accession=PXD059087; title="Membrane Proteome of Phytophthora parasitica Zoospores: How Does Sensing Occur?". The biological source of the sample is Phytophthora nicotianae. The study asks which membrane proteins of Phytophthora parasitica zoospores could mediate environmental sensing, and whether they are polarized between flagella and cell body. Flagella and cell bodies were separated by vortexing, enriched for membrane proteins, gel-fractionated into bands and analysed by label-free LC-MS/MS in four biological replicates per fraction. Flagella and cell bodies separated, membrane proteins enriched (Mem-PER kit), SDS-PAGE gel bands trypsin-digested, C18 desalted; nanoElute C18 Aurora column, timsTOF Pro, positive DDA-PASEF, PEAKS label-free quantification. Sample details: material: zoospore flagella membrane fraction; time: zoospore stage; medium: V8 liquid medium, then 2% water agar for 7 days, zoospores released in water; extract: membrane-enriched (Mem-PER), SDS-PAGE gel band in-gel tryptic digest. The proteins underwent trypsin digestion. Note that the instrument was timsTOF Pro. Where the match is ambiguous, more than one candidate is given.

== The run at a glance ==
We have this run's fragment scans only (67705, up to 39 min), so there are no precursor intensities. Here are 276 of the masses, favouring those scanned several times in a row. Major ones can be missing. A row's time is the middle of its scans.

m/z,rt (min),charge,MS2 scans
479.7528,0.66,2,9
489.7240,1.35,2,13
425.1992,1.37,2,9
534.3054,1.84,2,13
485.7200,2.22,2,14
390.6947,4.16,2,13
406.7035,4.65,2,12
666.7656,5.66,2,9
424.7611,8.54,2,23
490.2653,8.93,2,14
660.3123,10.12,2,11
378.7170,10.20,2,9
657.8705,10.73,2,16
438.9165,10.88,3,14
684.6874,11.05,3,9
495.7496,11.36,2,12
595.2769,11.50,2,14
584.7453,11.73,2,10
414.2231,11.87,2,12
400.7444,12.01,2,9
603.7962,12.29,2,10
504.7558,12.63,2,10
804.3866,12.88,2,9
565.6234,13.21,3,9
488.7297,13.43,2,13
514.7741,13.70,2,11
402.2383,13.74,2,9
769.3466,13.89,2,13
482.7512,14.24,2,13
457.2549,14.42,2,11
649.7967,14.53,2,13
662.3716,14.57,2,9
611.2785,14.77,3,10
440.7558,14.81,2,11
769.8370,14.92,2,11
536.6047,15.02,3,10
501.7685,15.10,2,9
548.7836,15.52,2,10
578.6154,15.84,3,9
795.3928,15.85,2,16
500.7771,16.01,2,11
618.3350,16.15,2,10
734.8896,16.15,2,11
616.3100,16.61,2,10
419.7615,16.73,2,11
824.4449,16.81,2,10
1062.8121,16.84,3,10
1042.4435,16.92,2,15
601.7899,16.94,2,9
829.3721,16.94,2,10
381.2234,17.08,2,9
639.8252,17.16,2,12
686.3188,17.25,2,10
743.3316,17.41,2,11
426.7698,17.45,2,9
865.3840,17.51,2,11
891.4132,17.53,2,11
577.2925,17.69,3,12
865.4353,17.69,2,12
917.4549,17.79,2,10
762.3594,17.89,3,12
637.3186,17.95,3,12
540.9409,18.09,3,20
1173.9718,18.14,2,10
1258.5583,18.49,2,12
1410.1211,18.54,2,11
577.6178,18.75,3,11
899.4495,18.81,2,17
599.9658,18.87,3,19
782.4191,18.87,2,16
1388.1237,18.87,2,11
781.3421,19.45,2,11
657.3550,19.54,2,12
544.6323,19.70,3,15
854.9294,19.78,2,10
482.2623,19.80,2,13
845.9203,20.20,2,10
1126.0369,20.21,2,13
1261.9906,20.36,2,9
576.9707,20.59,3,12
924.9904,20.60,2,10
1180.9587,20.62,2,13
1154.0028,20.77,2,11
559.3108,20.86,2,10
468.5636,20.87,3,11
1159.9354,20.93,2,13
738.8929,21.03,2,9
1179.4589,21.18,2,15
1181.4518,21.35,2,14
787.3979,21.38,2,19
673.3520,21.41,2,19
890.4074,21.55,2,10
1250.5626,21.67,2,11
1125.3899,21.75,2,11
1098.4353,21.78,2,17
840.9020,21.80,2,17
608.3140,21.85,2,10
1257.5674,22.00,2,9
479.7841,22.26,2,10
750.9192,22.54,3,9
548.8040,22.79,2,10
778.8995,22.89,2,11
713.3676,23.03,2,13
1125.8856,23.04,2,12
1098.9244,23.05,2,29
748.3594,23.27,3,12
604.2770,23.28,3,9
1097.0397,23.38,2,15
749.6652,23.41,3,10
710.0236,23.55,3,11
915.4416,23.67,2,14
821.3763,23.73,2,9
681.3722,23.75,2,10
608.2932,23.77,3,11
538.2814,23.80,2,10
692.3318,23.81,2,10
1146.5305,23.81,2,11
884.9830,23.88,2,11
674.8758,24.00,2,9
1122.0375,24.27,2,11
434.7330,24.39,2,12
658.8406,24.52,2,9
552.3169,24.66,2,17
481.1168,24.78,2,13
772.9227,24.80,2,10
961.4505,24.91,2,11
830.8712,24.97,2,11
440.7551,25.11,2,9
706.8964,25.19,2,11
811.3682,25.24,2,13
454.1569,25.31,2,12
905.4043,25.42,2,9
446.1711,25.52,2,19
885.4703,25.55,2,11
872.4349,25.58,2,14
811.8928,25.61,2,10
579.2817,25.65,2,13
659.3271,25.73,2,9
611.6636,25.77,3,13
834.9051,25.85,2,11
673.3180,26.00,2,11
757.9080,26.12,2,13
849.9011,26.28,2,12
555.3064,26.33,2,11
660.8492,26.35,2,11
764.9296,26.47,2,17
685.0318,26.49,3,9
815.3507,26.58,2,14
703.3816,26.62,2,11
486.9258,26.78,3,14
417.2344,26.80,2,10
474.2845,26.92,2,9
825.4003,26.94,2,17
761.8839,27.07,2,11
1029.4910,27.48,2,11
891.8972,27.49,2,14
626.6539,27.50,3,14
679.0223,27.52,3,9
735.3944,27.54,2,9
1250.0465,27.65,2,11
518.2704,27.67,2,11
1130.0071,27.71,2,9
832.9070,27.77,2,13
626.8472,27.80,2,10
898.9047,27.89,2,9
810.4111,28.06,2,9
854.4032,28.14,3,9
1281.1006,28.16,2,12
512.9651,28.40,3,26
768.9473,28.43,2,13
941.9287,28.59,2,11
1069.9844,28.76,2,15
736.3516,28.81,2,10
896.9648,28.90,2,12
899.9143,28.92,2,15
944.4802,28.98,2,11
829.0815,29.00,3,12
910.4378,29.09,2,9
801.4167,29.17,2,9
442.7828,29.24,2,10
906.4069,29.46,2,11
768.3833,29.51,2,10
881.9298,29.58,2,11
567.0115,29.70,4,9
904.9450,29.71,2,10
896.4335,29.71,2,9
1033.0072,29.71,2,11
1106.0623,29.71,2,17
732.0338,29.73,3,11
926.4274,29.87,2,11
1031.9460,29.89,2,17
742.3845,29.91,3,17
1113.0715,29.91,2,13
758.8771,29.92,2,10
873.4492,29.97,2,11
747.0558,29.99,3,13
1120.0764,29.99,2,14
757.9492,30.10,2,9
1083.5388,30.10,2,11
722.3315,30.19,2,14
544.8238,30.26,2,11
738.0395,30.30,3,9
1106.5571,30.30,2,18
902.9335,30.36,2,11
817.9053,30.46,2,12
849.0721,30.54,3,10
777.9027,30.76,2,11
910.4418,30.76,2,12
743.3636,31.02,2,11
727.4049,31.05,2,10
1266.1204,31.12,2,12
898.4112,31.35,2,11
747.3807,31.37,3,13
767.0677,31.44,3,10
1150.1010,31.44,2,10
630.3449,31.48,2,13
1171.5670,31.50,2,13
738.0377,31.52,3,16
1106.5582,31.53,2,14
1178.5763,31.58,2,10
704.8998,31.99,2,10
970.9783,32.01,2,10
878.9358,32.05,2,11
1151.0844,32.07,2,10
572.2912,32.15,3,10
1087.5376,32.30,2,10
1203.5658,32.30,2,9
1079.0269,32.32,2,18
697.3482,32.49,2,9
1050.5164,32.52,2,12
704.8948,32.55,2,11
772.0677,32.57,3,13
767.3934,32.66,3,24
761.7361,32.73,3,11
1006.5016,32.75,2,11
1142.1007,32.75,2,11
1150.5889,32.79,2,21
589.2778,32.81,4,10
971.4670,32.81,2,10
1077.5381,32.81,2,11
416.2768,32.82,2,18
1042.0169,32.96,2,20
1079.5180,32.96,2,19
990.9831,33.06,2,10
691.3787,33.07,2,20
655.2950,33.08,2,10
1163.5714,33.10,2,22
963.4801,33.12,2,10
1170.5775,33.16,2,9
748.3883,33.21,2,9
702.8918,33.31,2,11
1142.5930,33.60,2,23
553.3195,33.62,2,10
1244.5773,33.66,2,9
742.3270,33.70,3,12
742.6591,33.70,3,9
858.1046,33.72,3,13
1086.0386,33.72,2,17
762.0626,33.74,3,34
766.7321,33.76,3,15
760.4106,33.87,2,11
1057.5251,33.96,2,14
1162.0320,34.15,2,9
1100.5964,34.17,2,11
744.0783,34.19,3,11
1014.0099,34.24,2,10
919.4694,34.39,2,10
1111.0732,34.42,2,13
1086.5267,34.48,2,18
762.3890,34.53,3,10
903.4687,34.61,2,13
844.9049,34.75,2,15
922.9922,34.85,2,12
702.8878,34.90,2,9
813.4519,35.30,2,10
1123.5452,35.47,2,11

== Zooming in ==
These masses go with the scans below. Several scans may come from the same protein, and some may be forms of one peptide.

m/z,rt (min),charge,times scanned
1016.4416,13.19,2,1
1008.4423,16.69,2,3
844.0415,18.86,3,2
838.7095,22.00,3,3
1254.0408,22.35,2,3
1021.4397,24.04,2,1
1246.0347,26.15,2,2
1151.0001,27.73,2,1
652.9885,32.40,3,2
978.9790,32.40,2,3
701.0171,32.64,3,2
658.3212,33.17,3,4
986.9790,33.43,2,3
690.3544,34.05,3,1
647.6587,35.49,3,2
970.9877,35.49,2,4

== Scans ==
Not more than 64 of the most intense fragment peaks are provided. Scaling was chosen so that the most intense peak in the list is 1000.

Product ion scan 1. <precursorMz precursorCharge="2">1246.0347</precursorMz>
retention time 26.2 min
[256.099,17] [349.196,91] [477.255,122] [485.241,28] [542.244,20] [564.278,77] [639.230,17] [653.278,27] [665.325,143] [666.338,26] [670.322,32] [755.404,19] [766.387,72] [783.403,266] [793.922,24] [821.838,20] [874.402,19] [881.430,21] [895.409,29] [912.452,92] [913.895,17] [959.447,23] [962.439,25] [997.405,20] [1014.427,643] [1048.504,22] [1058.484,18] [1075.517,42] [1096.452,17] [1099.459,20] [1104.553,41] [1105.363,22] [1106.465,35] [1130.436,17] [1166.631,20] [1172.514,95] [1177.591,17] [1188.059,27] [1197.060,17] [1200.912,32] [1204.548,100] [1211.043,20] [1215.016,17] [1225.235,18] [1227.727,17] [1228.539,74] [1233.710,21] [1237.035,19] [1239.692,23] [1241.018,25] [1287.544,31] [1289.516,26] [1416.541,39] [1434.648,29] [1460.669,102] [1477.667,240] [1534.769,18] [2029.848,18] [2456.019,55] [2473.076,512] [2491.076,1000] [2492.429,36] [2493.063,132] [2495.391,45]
Ion assignments:
- precursor, 2491.076
- y9, 1014.427
- b7, 783.403
- b13, 1477.667
- y6, 665.325
- y4, 477.255
- b10, 1204.548
- y11, 1172.514
- b8, 912.452
- y3, 349.196
- y5, 564.278
- y7, 766.387
- b9, 1075.517
- y13, 1416.541
- b6, 670.322
- y12, 1287.544
- b8-NH3, 895.409
- b4, 485.241
- b6-NH3, 653.278
- y9-NH3, 997.405
- precursor-H2O 2+, 1237.035
- b9-NH3, 1058.484
Match: QLQDGQIEYEDGTPC(+47.98)TTSQMAK (0.85) or something else (0.15)
From: Cytochrome c1 (AM587_10009228, A0A0W8CW94)

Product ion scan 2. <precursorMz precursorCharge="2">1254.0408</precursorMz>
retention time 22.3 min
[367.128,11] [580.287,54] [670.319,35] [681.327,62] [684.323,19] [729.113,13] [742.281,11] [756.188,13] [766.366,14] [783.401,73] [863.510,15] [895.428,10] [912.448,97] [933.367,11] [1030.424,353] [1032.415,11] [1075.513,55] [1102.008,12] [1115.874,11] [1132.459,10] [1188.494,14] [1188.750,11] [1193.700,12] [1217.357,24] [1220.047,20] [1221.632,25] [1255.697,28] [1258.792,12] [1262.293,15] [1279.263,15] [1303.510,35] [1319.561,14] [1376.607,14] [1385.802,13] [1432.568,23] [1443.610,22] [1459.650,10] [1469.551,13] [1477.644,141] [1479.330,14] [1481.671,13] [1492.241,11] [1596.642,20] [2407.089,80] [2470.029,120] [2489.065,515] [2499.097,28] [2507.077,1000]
Against scan 1, this peptide measures about 16.01 Da heavier. Recurring here: scan 1's b6, b7, b8, b9 and b13. Moved by the same mass: that scan's y5 to 580.287, y6 to 681.327, y9 to 1030.424, y13 to 1432.568.
Ion assignments:
- precursor, 2507.077
- y9, 1030.424
- b13, 1477.644
- b8, 912.448
- b7, 783.401
- y6, 681.327
- b9, 1075.513
- y5, 580.287
- b6, 670.319
- y12, 1303.510
- y13, 1432.568
- b7-NH3, 766.366
- b12, 1376.607
- y11, 1188.494
- y8, 933.367
- b13-H2O, 1459.650
- b8-NH3, 895.428
Match: QLQDGQIEYEDGTPC(+47.98)TTSQM(+15.99)AK (0.85) or something else (0.15)
From: Cytochrome c1 (AM587_10009228, A0A0W8CW94)

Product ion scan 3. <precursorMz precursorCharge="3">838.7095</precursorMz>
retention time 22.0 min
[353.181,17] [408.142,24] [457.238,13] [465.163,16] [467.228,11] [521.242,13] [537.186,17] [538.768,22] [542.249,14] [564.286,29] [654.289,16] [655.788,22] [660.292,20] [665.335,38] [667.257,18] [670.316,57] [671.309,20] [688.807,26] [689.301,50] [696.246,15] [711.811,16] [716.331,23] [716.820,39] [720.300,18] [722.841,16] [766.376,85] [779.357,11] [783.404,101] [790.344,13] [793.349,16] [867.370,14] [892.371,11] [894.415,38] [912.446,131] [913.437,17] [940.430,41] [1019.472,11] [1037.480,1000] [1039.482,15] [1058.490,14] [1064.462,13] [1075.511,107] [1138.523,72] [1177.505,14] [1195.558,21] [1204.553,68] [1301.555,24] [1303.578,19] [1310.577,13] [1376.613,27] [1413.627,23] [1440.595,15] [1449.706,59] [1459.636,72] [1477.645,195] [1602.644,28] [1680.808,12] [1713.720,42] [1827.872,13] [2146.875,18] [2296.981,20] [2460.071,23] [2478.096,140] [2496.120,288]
Against scan 1, this peptide measures about 23.05 Da heavier. Shared peaks include that scan's b7, b8, b9, b10, b13, y5, y6 and y7. Shifted by that mass: that scan's y9 to 1037.480, y11 to 1195.558, y12 to 1310.577.
Ion assignments:
- y9, 1037.480
- b13, 1477.645
- b8, 912.446
- b9, 1075.511
- b7, 783.404
- y7, 766.376
- y10, 1138.523
- b13-H2O, 1459.636
- b10, 1204.553
- b6, 670.316
- y15-H2O, 1713.720
- y8, 940.430
- y6, 665.335
- b8-H2O, 894.415
- y5, 564.286
- b12, 1376.613
- internal YED, 408.142
- b11-H2O, 1301.555
- y12 2+, 655.788
- y11, 1195.558
- b20, 2296.981
- y13 2+, 720.300
- internal EYED, 537.186
- b3-NH3, 353.181
- y13-NH3 2+, 711.811
- internal YEDG, 465.163
- b5, 542.249
- b9-NH3, 1058.490
- y19-NH3 2+, 1064.462
- y12, 1310.577
- y9-H2O, 1019.472
- b4-H2O, 467.228
Match: QLQDGQIEYEDGTPC(+71.04)TTSQMAK (0.70) or something else (0.30)
From: Cytochrome c1 (AM587_10009228, A0A0W8CW94), if the peptide is right

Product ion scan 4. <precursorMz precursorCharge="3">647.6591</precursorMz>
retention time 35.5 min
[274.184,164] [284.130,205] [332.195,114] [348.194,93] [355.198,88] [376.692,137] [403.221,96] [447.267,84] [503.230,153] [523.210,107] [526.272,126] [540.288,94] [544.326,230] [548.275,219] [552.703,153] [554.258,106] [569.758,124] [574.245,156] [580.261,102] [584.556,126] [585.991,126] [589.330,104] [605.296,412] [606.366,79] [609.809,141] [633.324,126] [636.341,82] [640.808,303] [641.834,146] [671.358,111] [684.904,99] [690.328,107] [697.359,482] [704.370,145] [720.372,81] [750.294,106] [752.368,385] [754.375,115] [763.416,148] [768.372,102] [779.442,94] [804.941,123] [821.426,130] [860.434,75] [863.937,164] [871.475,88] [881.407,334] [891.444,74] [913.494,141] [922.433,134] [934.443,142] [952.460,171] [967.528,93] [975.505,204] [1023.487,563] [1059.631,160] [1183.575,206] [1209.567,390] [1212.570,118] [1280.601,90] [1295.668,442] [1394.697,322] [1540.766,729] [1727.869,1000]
Ion assignments:
- y13, 1540.766
- y9, 1023.487
- y12 2+, 697.359
- y10 2+, 605.296
- y10, 1209.567
- y6, 752.368
- y7, 881.407
- y11 2+, 640.808
- b5, 548.275
- b3-H2O, 284.130
- y8, 952.460
- y15 2+, 863.937
- y2, 274.184
- y8-H2O, 934.443
- y6 2+, 376.692
- y4, 526.272
- y11, 1280.601
Match: DVSVFLAWAAEPEHDVR (0.99)
From: Cytochrome c1 (AM587_10009228, A0A0W8CW94)

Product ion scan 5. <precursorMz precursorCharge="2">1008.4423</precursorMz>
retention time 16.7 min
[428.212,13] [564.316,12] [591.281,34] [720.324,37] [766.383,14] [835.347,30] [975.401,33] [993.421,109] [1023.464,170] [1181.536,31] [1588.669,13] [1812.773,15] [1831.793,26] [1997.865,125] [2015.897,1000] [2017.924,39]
Ion assignments:
- y9, 1023.464
- b9, 993.421
- b6, 720.324
- b5, 591.281
- y11, 1181.536
- b7, 835.347
- y16-H2O, 1812.773
- y7, 766.383
- b4, 428.212
- y14, 1588.669
Match: GQIEYEDGTPC(+57.02)TTSQMAK (0.90)
From: Cytochrome c1 (AM587_10009228, A0A0W8CW94)

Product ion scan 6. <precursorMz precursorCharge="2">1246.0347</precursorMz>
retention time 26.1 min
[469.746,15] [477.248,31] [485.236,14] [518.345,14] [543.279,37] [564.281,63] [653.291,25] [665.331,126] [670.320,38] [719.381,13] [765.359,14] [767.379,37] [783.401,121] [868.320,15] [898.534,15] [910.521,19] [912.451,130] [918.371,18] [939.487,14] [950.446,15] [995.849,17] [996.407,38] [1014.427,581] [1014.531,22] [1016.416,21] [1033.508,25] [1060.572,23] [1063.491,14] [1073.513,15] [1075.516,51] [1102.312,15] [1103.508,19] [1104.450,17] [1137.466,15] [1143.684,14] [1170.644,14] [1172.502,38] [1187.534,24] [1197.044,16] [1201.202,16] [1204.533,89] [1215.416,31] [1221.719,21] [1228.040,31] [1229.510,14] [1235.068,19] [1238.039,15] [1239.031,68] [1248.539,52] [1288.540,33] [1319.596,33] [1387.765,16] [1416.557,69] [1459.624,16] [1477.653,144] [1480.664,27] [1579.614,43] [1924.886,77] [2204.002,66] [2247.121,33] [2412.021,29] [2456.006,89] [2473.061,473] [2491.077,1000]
The same precursor as scan 1 and at about the same time. Recurring here: that scan's b10, b13, y4, y5, y6, y9, y11 and y13.
Ion assignments:
- precursor, 2491.077
- y9, 1014.427
- b13, 1477.653
- b8, 912.451
- y6, 665.331
- b7, 783.401
- b10, 1204.533
- y13, 1416.557
- y5, 564.281
- b9, 1075.516
- y14, 1579.614
- y11, 1172.502
- y9-H2O, 996.407
- b6, 670.320
- b11, 1319.596
- y4, 477.248
- b6-NH3, 653.291
- b10-NH3, 1187.534
- b13-H2O, 1459.624
- b4, 485.236
Match: QLQDGQIEYEDGTPC(+47.98)TTSQMAK (0.85) or something else (0.15)
From: Cytochrome c1 (AM587_10009228, A0A0W8CW94)

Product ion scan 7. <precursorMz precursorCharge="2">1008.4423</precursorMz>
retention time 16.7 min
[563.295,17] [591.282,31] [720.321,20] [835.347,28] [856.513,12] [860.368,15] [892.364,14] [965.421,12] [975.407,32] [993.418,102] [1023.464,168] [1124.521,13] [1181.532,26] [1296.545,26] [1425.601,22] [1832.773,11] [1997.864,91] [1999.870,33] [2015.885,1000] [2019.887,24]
Same precursor as scan 5 and at about the same time. Recurring here: that scan's b5, b6, b7, b9, y9 and y11.
Ion assignments:
- precursor, 2015.885
- y9, 1023.464
- b9, 993.418
- b9-H2O, 975.407
- b5, 591.282
- b7, 835.347
- y12, 1296.545
- y11, 1181.532
- y13, 1425.601
- b6, 720.321
- b8, 892.364
- y10, 1124.521
- a9, 965.421
Match: GQIEYEDGTPC(+57.02)TTSQMAK (0.90)
From: Cytochrome c1 (AM587_10009228, A0A0W8CW94)

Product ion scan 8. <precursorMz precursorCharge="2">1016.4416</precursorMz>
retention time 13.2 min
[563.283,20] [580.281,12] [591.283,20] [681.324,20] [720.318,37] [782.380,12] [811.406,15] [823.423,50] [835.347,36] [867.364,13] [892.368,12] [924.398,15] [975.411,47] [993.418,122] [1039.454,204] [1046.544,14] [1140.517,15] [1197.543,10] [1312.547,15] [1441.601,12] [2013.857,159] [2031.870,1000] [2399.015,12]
Relative to scan 5, this peptide measures about 16.00 Da heavier. Shared peaks include scan 5's b5, b6, b7 and b9. Moved by the same mass: that scan's y7 to 782.380, y9 to 1039.454, y11 to 1197.543.
Ion assignments:
- precursor, 2031.870
- y9, 1039.454
- b9, 993.418
- b9-H2O, 975.411
- b6, 720.318
- b7, 835.347
- a5, 563.283
- b5, 591.283
- y6, 681.324
- y12, 1312.547
- y8-H2O, 924.398
- y10, 1140.517
- y15 2+, 867.364
- y13, 1441.601
- y7, 782.380
- b8, 892.368
- y5, 580.281
- y11, 1197.543
Match: GQIEYEDGTPC(+57.02)TTSQM(+15.99)AK (0.99)
From: Cytochrome c1 (AM587_10009228, A0A0W8CW94)

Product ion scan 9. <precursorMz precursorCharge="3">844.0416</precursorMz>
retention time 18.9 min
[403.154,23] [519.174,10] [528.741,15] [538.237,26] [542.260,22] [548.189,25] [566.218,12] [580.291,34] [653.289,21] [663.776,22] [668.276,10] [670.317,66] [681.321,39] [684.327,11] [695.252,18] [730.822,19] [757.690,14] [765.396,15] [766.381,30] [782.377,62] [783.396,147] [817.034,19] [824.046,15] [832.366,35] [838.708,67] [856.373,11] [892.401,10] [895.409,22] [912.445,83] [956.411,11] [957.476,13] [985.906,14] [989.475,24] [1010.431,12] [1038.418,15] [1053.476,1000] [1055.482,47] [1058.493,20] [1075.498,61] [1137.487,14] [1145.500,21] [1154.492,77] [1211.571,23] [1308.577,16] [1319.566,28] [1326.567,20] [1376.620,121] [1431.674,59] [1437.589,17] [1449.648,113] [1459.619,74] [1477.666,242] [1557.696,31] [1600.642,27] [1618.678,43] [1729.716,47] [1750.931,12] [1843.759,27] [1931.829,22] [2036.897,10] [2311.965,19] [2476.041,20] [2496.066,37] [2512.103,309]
Compared with scan 2, this peptide measures about 23.04 Da heavier. Shared peaks include that scan's b6, b7, b8, b9, b12, b13 and y6. Moved by the same mass: that scan's y8 to 956.411, y9 to 1053.476, y12 to 1326.567.
Ion assignments:
- y9, 1053.476
- b13, 1477.666
- b7, 783.396
- b12, 1376.620
- a13, 1449.648
- b8, 912.445
- b13-H2O, 1459.619
- b6, 670.317
- y7, 782.377
- b9, 1075.498
- y15-H2O, 1729.716
- y14, 1618.678
- y6, 681.321
- b14-NH3, 1557.696
- b7-NH3, 766.381
- b11, 1319.566
- y16-NH3, 1843.759
- y14-H2O, 1600.642
- y9-CH4SO, 989.475
- b8-NH3, 895.409
- y12 2+, 663.776
- b5, 542.260
- b6-NH3, 653.289
- b9-NH3, 1058.493
- y12, 1326.567
- y13-H2O, 1437.589
- y12-H2O, 1308.577
- b7-H2O, 765.396
- y10-NH3, 1137.487
- y8, 956.411
Match: QLQDGQIEYEDGTPC(+71.04)TTSQM(+15.99)AK (0.90)
From: Cytochrome c1 (AM587_10009228, A0A0W8CW94)

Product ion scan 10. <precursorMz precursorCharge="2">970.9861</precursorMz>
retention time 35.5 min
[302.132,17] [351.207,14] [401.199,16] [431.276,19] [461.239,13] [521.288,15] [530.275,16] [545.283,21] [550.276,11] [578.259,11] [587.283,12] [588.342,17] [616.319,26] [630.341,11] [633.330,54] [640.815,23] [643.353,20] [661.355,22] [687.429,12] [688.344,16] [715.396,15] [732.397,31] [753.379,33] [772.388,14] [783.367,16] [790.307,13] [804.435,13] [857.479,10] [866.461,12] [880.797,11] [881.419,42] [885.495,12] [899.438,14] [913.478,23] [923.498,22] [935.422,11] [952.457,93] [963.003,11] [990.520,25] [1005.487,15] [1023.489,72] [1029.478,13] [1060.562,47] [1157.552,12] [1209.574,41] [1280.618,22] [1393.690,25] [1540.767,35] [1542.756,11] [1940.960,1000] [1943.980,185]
Same neutral mass as scan 4, in a different charge state and at about the same time. Recurring here: that scan's y7, y8, y9, y10, y11, y11 2+ and y13.
Ion assignments:
- precursor, 1940.960
- y8, 952.457
- y9, 1023.489
- b10, 1060.562
- y7, 881.419
- y10, 1209.574
- y13, 1540.767
- b7, 732.397
- y12, 1393.690
- y11 2+, 640.815
- y16 2+, 913.478
- b6, 661.355
- y11, 1280.618
- b6-H2O, 643.353
- b3, 302.132
- y12-H2O 2+, 688.344
- b4, 401.199
- b5-H2O, 530.275
- y9-H2O, 1005.487
- internal PEHDV, 578.259
- y8-NH3, 935.422
Match: DVSVFLAWAAEPEHDVR (0.99)
From: Cytochrome c1 (AM587_10009228, A0A0W8CW94)

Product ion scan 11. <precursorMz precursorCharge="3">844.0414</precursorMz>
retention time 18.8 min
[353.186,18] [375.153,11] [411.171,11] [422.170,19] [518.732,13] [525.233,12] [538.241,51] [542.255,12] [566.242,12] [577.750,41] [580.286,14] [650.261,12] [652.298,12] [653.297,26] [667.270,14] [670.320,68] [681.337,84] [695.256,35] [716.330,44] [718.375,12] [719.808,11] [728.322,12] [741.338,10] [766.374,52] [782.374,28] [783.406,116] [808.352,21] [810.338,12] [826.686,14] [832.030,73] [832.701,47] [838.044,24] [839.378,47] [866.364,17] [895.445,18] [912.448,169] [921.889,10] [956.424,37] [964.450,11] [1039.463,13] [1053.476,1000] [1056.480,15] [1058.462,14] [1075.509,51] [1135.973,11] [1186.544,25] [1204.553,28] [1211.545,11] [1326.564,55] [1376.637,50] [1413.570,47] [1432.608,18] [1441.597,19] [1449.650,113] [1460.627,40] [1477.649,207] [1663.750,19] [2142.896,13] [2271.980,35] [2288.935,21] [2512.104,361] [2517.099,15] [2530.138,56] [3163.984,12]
The same precursor as scan 9 and at about the same time. Recurring here: scan 9's b7, b8, b9, b13, y7, y8, y9 and y12.
Ion assignments:
- y9, 1053.476
- b13, 1477.649
- b8, 912.448
- b7, 783.406
- a13, 1449.650
- b6, 670.320
- y12, 1326.564
- b7-NH3, 766.374
- b9, 1075.509
- b13-NH3, 1460.627
- y8, 956.424
- y7, 782.374
- b10, 1204.553
- b6-NH3, 653.297
- b10-H2O, 1186.544
- precursor-H2O 3+, 838.044
- b3-NH3, 353.186
- y5, 580.286
- y9-NH3 2+, 518.732
- y19-H2O, 2142.896
- y7-CH4SO, 718.375
- b5-NH3, 525.233
- b5, 542.255
- y20-H2O 2+, 1135.973
- y11, 1211.545
Match: QLQDGQIEYEDGTPC(+71.04)TTSQM(+15.99)AK (0.90)
From: Cytochrome c1 (AM587_10009228, A0A0W8CW94)

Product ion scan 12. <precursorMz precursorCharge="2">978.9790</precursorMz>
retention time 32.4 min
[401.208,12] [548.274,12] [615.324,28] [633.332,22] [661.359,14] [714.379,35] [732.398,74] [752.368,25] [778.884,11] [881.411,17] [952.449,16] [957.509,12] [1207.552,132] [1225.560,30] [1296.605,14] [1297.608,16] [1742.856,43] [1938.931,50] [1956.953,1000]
Compared with scan 10, this peptide measures about 15.99 Da heavier. The peaks in common include that scan's b4, b6, b7, y7 and y8. Shifted by that mass: scan 10's y10 to 1225.560, y11 to 1296.605.
Ion assignments:
- precursor, 1956.953
- y10-H2O, 1207.552
- b7, 732.398
- y15, 1742.856
- b7-H2O, 714.379
- y10, 1225.560
- y6, 752.368
- y7, 881.411
- y8, 952.449
- y11 iso1, 1297.608
- b6, 661.359
- y11, 1296.605
- b5, 548.274
- b4, 401.208
- y13 2+, 778.884
Match: DVSVFLAW(+15.99)AAEPEHDVR (0.75) or something else (0.25)
From: Cytochrome c1 (AM587_10009228, A0A0W8CW94), if the peptide is right

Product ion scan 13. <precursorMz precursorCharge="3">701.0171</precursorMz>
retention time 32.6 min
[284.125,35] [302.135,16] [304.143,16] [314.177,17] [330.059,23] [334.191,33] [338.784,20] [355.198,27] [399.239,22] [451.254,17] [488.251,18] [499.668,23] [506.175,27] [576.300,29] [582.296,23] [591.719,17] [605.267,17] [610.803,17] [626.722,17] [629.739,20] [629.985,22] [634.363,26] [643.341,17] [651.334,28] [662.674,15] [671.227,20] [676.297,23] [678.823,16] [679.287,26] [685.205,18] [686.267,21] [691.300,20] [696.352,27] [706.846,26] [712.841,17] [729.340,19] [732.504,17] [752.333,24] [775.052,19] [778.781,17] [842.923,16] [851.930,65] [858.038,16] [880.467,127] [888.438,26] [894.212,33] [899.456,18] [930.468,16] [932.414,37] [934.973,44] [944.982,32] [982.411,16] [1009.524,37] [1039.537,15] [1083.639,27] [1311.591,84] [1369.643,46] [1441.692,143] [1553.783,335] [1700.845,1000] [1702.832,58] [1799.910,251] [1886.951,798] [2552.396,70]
Ion assignments:
- y14, 1700.845
- y16, 1886.951
- y13, 1553.783
- y15, 1799.910
- y7, 880.467
- y11, 1369.643
- y16-H2O 2+, 934.973
- y8, 1009.524
- b3-H2O, 284.125
- y10 2+, 576.300
- b6-H2O, 643.341
- b3, 302.135
- y17 3+, 662.674
Match: DVSVFLAW(+31.99)AAEPEHDVRK (0.40) or something else (0.60)
From: Cytochrome c1 (AM587_10009228, A0A0W8CW94), if the peptide is right

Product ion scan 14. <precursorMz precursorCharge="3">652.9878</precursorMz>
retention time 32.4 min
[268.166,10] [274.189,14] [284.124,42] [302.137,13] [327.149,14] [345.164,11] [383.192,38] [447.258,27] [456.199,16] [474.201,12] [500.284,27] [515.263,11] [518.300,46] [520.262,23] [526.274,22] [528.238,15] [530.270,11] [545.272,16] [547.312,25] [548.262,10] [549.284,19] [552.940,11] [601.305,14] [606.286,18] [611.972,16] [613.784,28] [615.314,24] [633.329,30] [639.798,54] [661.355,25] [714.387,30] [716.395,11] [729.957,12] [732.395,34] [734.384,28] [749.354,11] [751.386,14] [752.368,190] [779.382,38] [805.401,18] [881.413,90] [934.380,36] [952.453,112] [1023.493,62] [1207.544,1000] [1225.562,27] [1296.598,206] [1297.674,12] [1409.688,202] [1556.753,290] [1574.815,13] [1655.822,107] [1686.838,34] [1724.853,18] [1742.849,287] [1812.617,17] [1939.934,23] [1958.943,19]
Relative to scan 10, this peptide measures about 15.98 Da heavier. The peaks in common include that scan's b3, b6, b7, y7, y8 and y9. Shifted by that mass: scan 10's y10 to 1225.562, y11 to 1296.598, y12 to 1409.688, y13 to 1556.753.
Ion assignments:
- y10-H2O, 1207.544
- y13, 1556.753
- y15, 1742.849
- y11, 1296.598
- y12, 1409.688
- y6, 752.368
- y8, 952.453
- y14, 1655.822
- y7, 881.413
- y9, 1023.493
- y11-H2O 2+, 639.798
- b3-H2O, 284.124
- b4-H2O, 383.192
- b7, 732.395
- b7-H2O, 714.387
- y10, 1225.562
- internal SVFL, 447.258
- b6, 661.355
- y4, 526.274
- y15-H2O, 1724.853
- y2, 274.189
- b3, 302.137
- internal W(+15.99)AAE, 474.201
- b5-H2O, 530.270
Match: DVSVFLAW(+15.99)AAEPEHDVR (0.90)
From: Cytochrome c1 (AM587_10009228, A0A0W8CW94)

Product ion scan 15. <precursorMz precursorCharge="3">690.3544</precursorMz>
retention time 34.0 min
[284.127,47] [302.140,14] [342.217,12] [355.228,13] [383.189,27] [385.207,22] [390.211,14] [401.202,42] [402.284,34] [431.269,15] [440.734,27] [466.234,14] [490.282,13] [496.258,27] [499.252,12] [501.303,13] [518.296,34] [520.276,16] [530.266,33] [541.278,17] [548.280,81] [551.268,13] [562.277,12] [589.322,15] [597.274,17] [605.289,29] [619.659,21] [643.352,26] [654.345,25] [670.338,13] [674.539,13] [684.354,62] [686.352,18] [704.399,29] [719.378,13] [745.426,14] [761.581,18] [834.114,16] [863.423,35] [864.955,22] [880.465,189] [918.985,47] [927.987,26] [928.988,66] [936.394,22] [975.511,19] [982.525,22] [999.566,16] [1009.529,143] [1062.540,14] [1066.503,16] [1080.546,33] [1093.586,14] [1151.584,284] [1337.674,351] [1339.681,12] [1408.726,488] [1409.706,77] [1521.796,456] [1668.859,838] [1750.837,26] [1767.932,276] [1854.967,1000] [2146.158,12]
Relative to scan 10, the neutral mass is about 128.08 Da heavier. The peaks in common include scan 10's b3 and b4. Shifted by that mass: that scan's y8 to 1080.546 (y9 here), y9 to 1151.584 (y10 here), y10 to 1337.674 (y11 here), y11 to 1408.726 (y12 here), y12 to 1521.796 (y13 here).
Ion assignments:
- y16, 1854.967
- y14, 1668.859
- y12, 1408.726
- y13, 1521.796
- y11, 1337.674
- y10, 1151.584
- y15, 1767.932
- y7, 880.465
- y8, 1009.529
- b5, 548.280
- precursor-H2O 3+, 684.354
- b3-H2O, 284.127
- y16-H2O 2+, 918.985
- b4, 401.202
- y7-NH3, 863.423
- y3, 402.284
- b5-H2O, 530.266
- y9, 1080.546
- b4-H2O, 383.189
- y8-H2O 2+, 496.258
- y7 2+, 440.734
- b6-H2O, 643.352
- y16 2+, 927.987
- internal VFLA, 431.269
- y9-H2O, 1062.540
- b3, 302.140
Match: DVSVFLAWAAEPEHDVRK (0.99)
From: Cytochrome c1 (AM587_10009228, A0A0W8CW94)

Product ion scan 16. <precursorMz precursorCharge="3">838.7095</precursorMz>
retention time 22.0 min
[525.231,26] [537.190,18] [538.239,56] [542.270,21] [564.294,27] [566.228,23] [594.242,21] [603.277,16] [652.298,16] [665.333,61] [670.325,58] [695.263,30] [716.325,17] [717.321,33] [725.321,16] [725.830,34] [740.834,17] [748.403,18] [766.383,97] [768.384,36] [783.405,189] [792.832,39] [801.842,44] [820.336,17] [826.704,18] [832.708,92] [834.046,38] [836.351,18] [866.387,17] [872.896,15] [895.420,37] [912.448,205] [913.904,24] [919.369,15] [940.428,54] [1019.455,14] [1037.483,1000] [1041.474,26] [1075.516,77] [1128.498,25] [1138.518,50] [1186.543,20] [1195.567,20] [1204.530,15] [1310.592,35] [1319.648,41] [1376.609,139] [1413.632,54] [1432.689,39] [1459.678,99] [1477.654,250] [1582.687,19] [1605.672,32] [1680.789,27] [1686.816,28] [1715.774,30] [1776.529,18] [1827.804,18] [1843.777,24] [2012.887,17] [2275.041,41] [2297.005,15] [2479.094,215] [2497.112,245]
Relative to scan 11, this peptide measures about 16.00 Da lighter. The peaks in common include that scan's b6, b7, b8, b9 and b13. Moved by the same mass: that scan's y5 to 564.294, y7 to 766.383, y8 to 940.428, y9 to 1037.483, y11 to 1195.567.
Ion assignments:
- y9, 1037.483
- b13, 1477.654
- b8, 912.448
- b7, 783.405
- b12, 1376.609
- y7, 766.383
- precursor-H2O 3+, 832.708
- b9, 1075.516
- y6, 665.333
- b6, 670.325
- y8, 940.428
- y10, 1138.518
- y14 2+, 801.842
- y14-H2O 2+, 792.832
- b8-NH3, 895.420
- y12, 1310.592
- y5, 564.294
- b5-NH3, 525.231
- y20-NH3 2+, 1128.498
- y16-H2O 2+, 913.904
- b10-H2O, 1186.543
- y11, 1195.567
- y16-NH3, 1827.804
- internal EYED, 537.190
- y18-NH3, 2012.887
- b20, 2297.005
Match: QLQDGQIEYEDGTPC(+71.04)TTSQMAK (0.75) or something else (0.25)
From: Cytochrome c1 (AM587_10009228, A0A0W8CW94), if the peptide is right

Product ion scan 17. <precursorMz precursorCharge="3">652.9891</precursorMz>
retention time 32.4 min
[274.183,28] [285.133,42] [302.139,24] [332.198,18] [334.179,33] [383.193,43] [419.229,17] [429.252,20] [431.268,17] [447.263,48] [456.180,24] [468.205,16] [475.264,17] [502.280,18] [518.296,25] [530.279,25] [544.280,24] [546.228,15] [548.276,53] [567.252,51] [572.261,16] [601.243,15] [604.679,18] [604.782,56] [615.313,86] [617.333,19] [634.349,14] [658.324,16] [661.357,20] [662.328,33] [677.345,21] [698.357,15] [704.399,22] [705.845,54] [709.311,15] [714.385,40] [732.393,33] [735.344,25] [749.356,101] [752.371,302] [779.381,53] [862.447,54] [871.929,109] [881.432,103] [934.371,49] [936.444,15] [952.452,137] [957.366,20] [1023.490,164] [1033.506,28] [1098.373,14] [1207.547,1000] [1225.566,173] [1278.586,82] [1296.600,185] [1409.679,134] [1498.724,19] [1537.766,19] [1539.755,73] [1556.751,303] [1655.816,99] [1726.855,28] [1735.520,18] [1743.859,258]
Same precursor as scan 14 and at about the same time. Recurring here: that scan's y6, y8, y9, y10, y11, y12, y13 and y14.
Ion assignments:
- y10-H2O, 1207.547
- y13, 1556.751
- y6, 752.371
- y11, 1296.600
- y10, 1225.566
- y9, 1023.490
- y8, 952.452
- y12, 1409.679
- y15 2+, 871.929
- y14, 1655.816
- y11-H2O, 1278.586
- b5, 548.276
- internal SVFL, 447.263
- b4-H2O, 383.193
- b7-H2O, 714.385
- b7, 732.393
- internal SVF, 334.179
- y6-NH3, 735.344
- b3, 302.139
- a7, 704.399
- b6, 661.357
- internal FLA, 332.198
- internal VFLA, 431.268
Match: DVSVFLAW(+15.99)AAEPEHDVR (0.90)
From: Cytochrome c1 (AM587_10009228, A0A0W8CW94)

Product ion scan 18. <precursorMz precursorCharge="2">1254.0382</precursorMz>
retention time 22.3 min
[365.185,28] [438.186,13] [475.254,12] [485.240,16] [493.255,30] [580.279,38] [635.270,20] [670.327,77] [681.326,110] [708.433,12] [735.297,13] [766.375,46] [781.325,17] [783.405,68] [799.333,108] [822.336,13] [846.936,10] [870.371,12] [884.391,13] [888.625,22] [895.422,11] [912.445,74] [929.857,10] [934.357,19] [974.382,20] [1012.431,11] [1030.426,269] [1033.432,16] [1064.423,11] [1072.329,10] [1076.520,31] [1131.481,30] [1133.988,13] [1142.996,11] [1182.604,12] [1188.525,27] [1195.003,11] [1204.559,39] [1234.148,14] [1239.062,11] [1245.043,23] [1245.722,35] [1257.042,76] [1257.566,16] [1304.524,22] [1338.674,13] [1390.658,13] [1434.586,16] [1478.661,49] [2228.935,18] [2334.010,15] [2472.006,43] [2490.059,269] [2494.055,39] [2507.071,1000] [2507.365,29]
Ion assignments:
- precursor, 2507.071
- y9, 1030.426
- y6, 681.326
- b6, 670.327
- b8, 912.445
- b7, 783.405
- b7-NH3, 766.375
- b10, 1204.559
- y5, 580.279
- y4, 493.255
- y10, 1131.481
- y3, 365.185
- precursor-H2O 2+, 1245.043
- b4, 485.240
- b8-NH3, 895.422
- y9-H2O, 1012.431
Match: QLQDGQIEYEDGTPC(+47.98)TTSQM(+15.99)AK (0.40) or something else (0.60)
From: Cytochrome c1 (AM587_10009228, A0A0W8CW94), if the peptide is right

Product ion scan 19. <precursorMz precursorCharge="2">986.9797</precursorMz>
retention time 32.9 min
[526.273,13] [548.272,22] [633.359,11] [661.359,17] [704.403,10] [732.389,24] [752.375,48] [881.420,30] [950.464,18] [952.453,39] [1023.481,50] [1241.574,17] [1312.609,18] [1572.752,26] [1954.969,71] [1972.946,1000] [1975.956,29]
Against scan 10, this peptide measures about 31.99 Da heavier. Recurring here: scan 10's b6, b7, y7, y8 and y9. Moved by the same mass: scan 10's y10 to 1241.574, y11 to 1312.609, y13 to 1572.752.
Ion assignments:
- precursor, 1972.946
- y9, 1023.481
- y6, 752.375
- y8, 952.453
- y7, 881.420
- y13, 1572.752
- b7, 732.389
- b5, 548.272
- b8, 950.464
- y11, 1312.609
- y10, 1241.574
- b6, 661.359
- y4, 526.273
- a6, 633.359
- a7, 704.403
Match: DVSVFLAW(+31.99)AAEPEHDVR (0.90)
From: Cytochrome c1 (AM587_10009228, A0A0W8CW94)

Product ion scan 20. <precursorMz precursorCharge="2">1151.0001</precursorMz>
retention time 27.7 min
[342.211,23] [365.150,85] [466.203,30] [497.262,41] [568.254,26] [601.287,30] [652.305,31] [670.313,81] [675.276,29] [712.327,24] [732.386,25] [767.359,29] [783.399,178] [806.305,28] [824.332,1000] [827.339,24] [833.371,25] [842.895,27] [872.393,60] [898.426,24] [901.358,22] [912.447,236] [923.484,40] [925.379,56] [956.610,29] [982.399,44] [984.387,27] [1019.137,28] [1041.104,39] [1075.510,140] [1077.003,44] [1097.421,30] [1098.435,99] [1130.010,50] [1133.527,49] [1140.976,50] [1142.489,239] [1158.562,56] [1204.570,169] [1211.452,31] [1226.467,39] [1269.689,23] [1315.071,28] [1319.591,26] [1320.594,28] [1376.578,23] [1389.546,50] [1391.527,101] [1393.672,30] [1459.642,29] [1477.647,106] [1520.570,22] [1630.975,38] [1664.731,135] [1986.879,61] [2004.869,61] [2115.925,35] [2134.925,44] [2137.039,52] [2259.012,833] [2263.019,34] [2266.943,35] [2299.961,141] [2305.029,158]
Relative to scan 1, this peptide measures about 190.07 Da lighter. Shared peaks include scan 1's b6, b7, b8, b9, b10 and b13. Shifted by that mass: that scan's y13 to 1226.467 (y11 here).
Ion assignments:
- y7, 824.332
- precursor-NH3 2+, 1142.489
- b8, 912.447
- b7, 783.399
- b10, 1204.570
- b9, 1075.510
- b13, 1477.647
- y3, 365.150
- b6, 670.313
- y8, 925.379
- y12, 1389.546
- y9, 982.399
- b19-NH3, 2134.925
- y11, 1226.467
- b6-H2O, 652.305
- y10, 1097.421
- y4, 466.203
- internal PC(+57.02)TTSQ, 675.276
- b13-H2O, 1459.642
- b11 iso1, 1320.594
- y7-H2O, 806.305
- b11, 1319.591
- b12, 1376.578
- a3, 342.211
Match: QLQDGQIEYEDGTPC(+57.02)TTSQM (0.98)
From: Cytochrome c1 (AM587_10009228, A0A0W8CW94)

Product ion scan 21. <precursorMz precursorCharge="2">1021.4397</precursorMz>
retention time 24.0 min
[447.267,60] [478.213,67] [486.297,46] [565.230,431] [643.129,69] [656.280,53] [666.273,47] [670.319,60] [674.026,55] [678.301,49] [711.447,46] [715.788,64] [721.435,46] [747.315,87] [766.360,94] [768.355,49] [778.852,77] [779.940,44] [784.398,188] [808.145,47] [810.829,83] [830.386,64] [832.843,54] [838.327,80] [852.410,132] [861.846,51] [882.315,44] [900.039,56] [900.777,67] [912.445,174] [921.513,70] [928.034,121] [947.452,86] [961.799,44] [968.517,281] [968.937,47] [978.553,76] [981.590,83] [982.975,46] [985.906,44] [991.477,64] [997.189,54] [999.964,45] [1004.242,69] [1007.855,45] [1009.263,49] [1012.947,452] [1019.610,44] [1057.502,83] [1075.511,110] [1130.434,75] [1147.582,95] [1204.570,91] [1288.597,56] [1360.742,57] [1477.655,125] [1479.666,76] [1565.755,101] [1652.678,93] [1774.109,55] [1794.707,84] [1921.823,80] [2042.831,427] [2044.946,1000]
Relative to scan 20, this peptide measures about 259.12 Da lighter. Recurring here: that scan's b6, b8, b9 and b13. Shifted by that mass: scan 20's y8 to 666.273 (y6 here), y12 to 1130.434 (y10 here).
Ion assignments:
- y5, 565.230
- b8, 912.445
- b13, 1477.655
- b9, 1075.511
- b9-H2O, 1057.502
- y8, 838.327
- y10, 1130.434
- b6, 670.319
- y6, 666.273
Match: QLQDGQIEYEDGTPC(+57.02)TTS (0.90)
From: Cytochrome c1 (AM587_10009228, A0A0W8CW94)

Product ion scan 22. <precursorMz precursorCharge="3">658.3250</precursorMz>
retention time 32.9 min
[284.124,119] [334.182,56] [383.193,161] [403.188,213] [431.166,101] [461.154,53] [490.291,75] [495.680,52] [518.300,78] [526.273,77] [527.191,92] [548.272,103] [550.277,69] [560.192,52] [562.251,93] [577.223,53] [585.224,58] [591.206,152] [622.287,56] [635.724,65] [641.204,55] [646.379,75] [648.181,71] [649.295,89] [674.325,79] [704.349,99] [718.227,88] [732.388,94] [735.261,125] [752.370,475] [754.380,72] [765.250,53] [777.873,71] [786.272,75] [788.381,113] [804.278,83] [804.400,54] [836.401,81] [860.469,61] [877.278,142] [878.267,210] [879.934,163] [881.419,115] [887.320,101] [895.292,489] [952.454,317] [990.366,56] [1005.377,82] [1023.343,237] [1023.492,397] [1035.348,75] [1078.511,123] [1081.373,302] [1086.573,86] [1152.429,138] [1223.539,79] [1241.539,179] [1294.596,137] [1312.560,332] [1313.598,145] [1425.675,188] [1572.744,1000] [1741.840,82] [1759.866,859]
The same neutral mass as scan 19, in a different charge state and at about the same time. Shared peaks include that scan's b5, b7, y4, y6, y7, y8, y9 and y13.
Ion assignments:
- y13, 1572.744
- y6, 752.370
- y9, 1023.492
- y8, 952.454
- y12, 1425.675
- y10, 1241.539
- y15 2+, 879.934
- b4-H2O, 383.193
- y11-H2O, 1294.596
- b3-H2O, 284.124
- y7, 881.419
- b5, 548.272
- y12-H2O 2+, 704.349
- b7, 732.388
- y15-NH3, 1741.840
- y14 2+, 836.401
- y10-H2O, 1223.539
- y4, 526.273
- y13-H2O 2+, 777.873
Match: DVSVFLAW(+31.99)AAEPEHDVR (0.90)
From: Cytochrome c1 (AM587_10009228, A0A0W8CW94)

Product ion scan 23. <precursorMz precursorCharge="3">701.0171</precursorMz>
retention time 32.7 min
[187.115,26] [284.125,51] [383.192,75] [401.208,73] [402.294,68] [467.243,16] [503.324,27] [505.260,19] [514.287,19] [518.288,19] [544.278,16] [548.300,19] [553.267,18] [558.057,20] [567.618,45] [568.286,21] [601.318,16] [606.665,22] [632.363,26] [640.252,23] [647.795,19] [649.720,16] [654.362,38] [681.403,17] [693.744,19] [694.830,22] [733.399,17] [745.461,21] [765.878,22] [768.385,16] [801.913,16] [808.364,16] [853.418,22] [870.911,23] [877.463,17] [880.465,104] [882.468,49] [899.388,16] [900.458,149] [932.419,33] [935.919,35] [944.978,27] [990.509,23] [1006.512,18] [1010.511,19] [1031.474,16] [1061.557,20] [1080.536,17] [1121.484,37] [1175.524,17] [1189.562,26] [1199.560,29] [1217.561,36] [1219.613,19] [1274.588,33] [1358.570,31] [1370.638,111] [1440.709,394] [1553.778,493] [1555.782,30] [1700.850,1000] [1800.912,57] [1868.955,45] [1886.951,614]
Relative to scan 15, this peptide measures about 31.99 Da heavier. Shared peaks include scan 15's b4, y7 and y9. Shifted by that mass: that scan's y12 to 1440.709, y13 to 1553.778, y14 to 1700.850, y16 to 1886.951.
Ion assignments:
- y14, 1700.850
- y16, 1886.951
- y13, 1553.778
- y12, 1440.709
- y15 2+, 900.458
- y7, 880.465
- b4-H2O, 383.192
- b4, 401.208
- b3-H2O, 284.125
- y16-H2O, 1868.955
- y5, 654.362
- y8 2+, 505.260
- y9, 1080.536
- y13-H2O 2+, 768.385
Match: DVSVFLAW(+31.99)AAEPEHDVRK (0.85) or something else (0.15)
From: Cytochrome c1 (AM587_10009228, A0A0W8CW94)

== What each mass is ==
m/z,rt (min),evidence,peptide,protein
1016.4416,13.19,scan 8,GQIEYEDGTPC(+57.02)TTSQM(+15.99)AK,Cytochrome c1 (A0A0W8CW94)
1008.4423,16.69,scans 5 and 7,GQIEYEDGTPC(+57.02)TTSQMAK,Cytochrome c1 (A0A0W8CW94)
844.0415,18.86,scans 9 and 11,QLQDGQIEYEDGTPC(+71.04)TTSQM(+15.99)AK,Cytochrome c1 (A0A0W8CW94)
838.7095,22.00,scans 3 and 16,QLQDGQIEYEDGTPC(+71.04)TTSQMAK (uncertain),"Cytochrome c1 (A0A0W8CW94), if the peptide is right"
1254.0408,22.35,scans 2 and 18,QLQDGQIEYEDGTPC(+47.98)TTSQM(+15.99)AK,Cytochrome c1 (A0A0W8CW94)
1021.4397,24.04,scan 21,QLQDGQIEYEDGTPC(+57.02)TTS,Cytochrome c1 (A0A0W8CW94)
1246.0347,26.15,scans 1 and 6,QLQDGQIEYEDGTPC(+47.98)TTSQMAK,Cytochrome c1 (A0A0W8CW94)
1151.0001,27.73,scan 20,QLQDGQIEYEDGTPC(+57.02)TTSQM,Cytochrome c1 (A0A0W8CW94)
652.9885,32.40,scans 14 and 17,DVSVFLAW(+15.99)AAEPEHDVR,Cytochrome c1 (A0A0W8CW94)
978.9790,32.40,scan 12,DVSVFLAW(+15.99)AAEPEHDVR (uncertain),"Cytochrome c1 (A0A0W8CW94), if the peptide is right"
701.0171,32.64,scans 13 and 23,DVSVFLAW(+31.99)AAEPEHDVRK,Cytochrome c1 (A0A0W8CW94)
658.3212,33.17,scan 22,DVSVFLAW(+31.99)AAEPEHDVR,Cytochrome c1 (A0A0W8CW94)
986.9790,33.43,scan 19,DVSVFLAW(+31.99)AAEPEHDVR,Cytochrome c1 (A0A0W8CW94)
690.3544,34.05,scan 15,DVSVFLAWAAEPEHDVRK,Cytochrome c1 (A0A0W8CW94)
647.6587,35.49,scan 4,DVSVFLAWAAEPEHDVR,Cytochrome c1 (A0A0W8CW94)
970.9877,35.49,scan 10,DVSVFLAWAAEPEHDVR,Cytochrome c1 (A0A0W8CW94)

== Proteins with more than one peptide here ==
- Scans 1, 2, 4, 5, 6, 7, 8, 9, 10, 11, 14, 15, 17, 19, 20, 21, 22 and 23: 6 peptides of Cytochrome c1 (AM587_10009228, A0A0W8CW94). These scans cover residues 221-260 of its 297 residues. Scans 3, 12, 13, 16 and 18 may belong here too.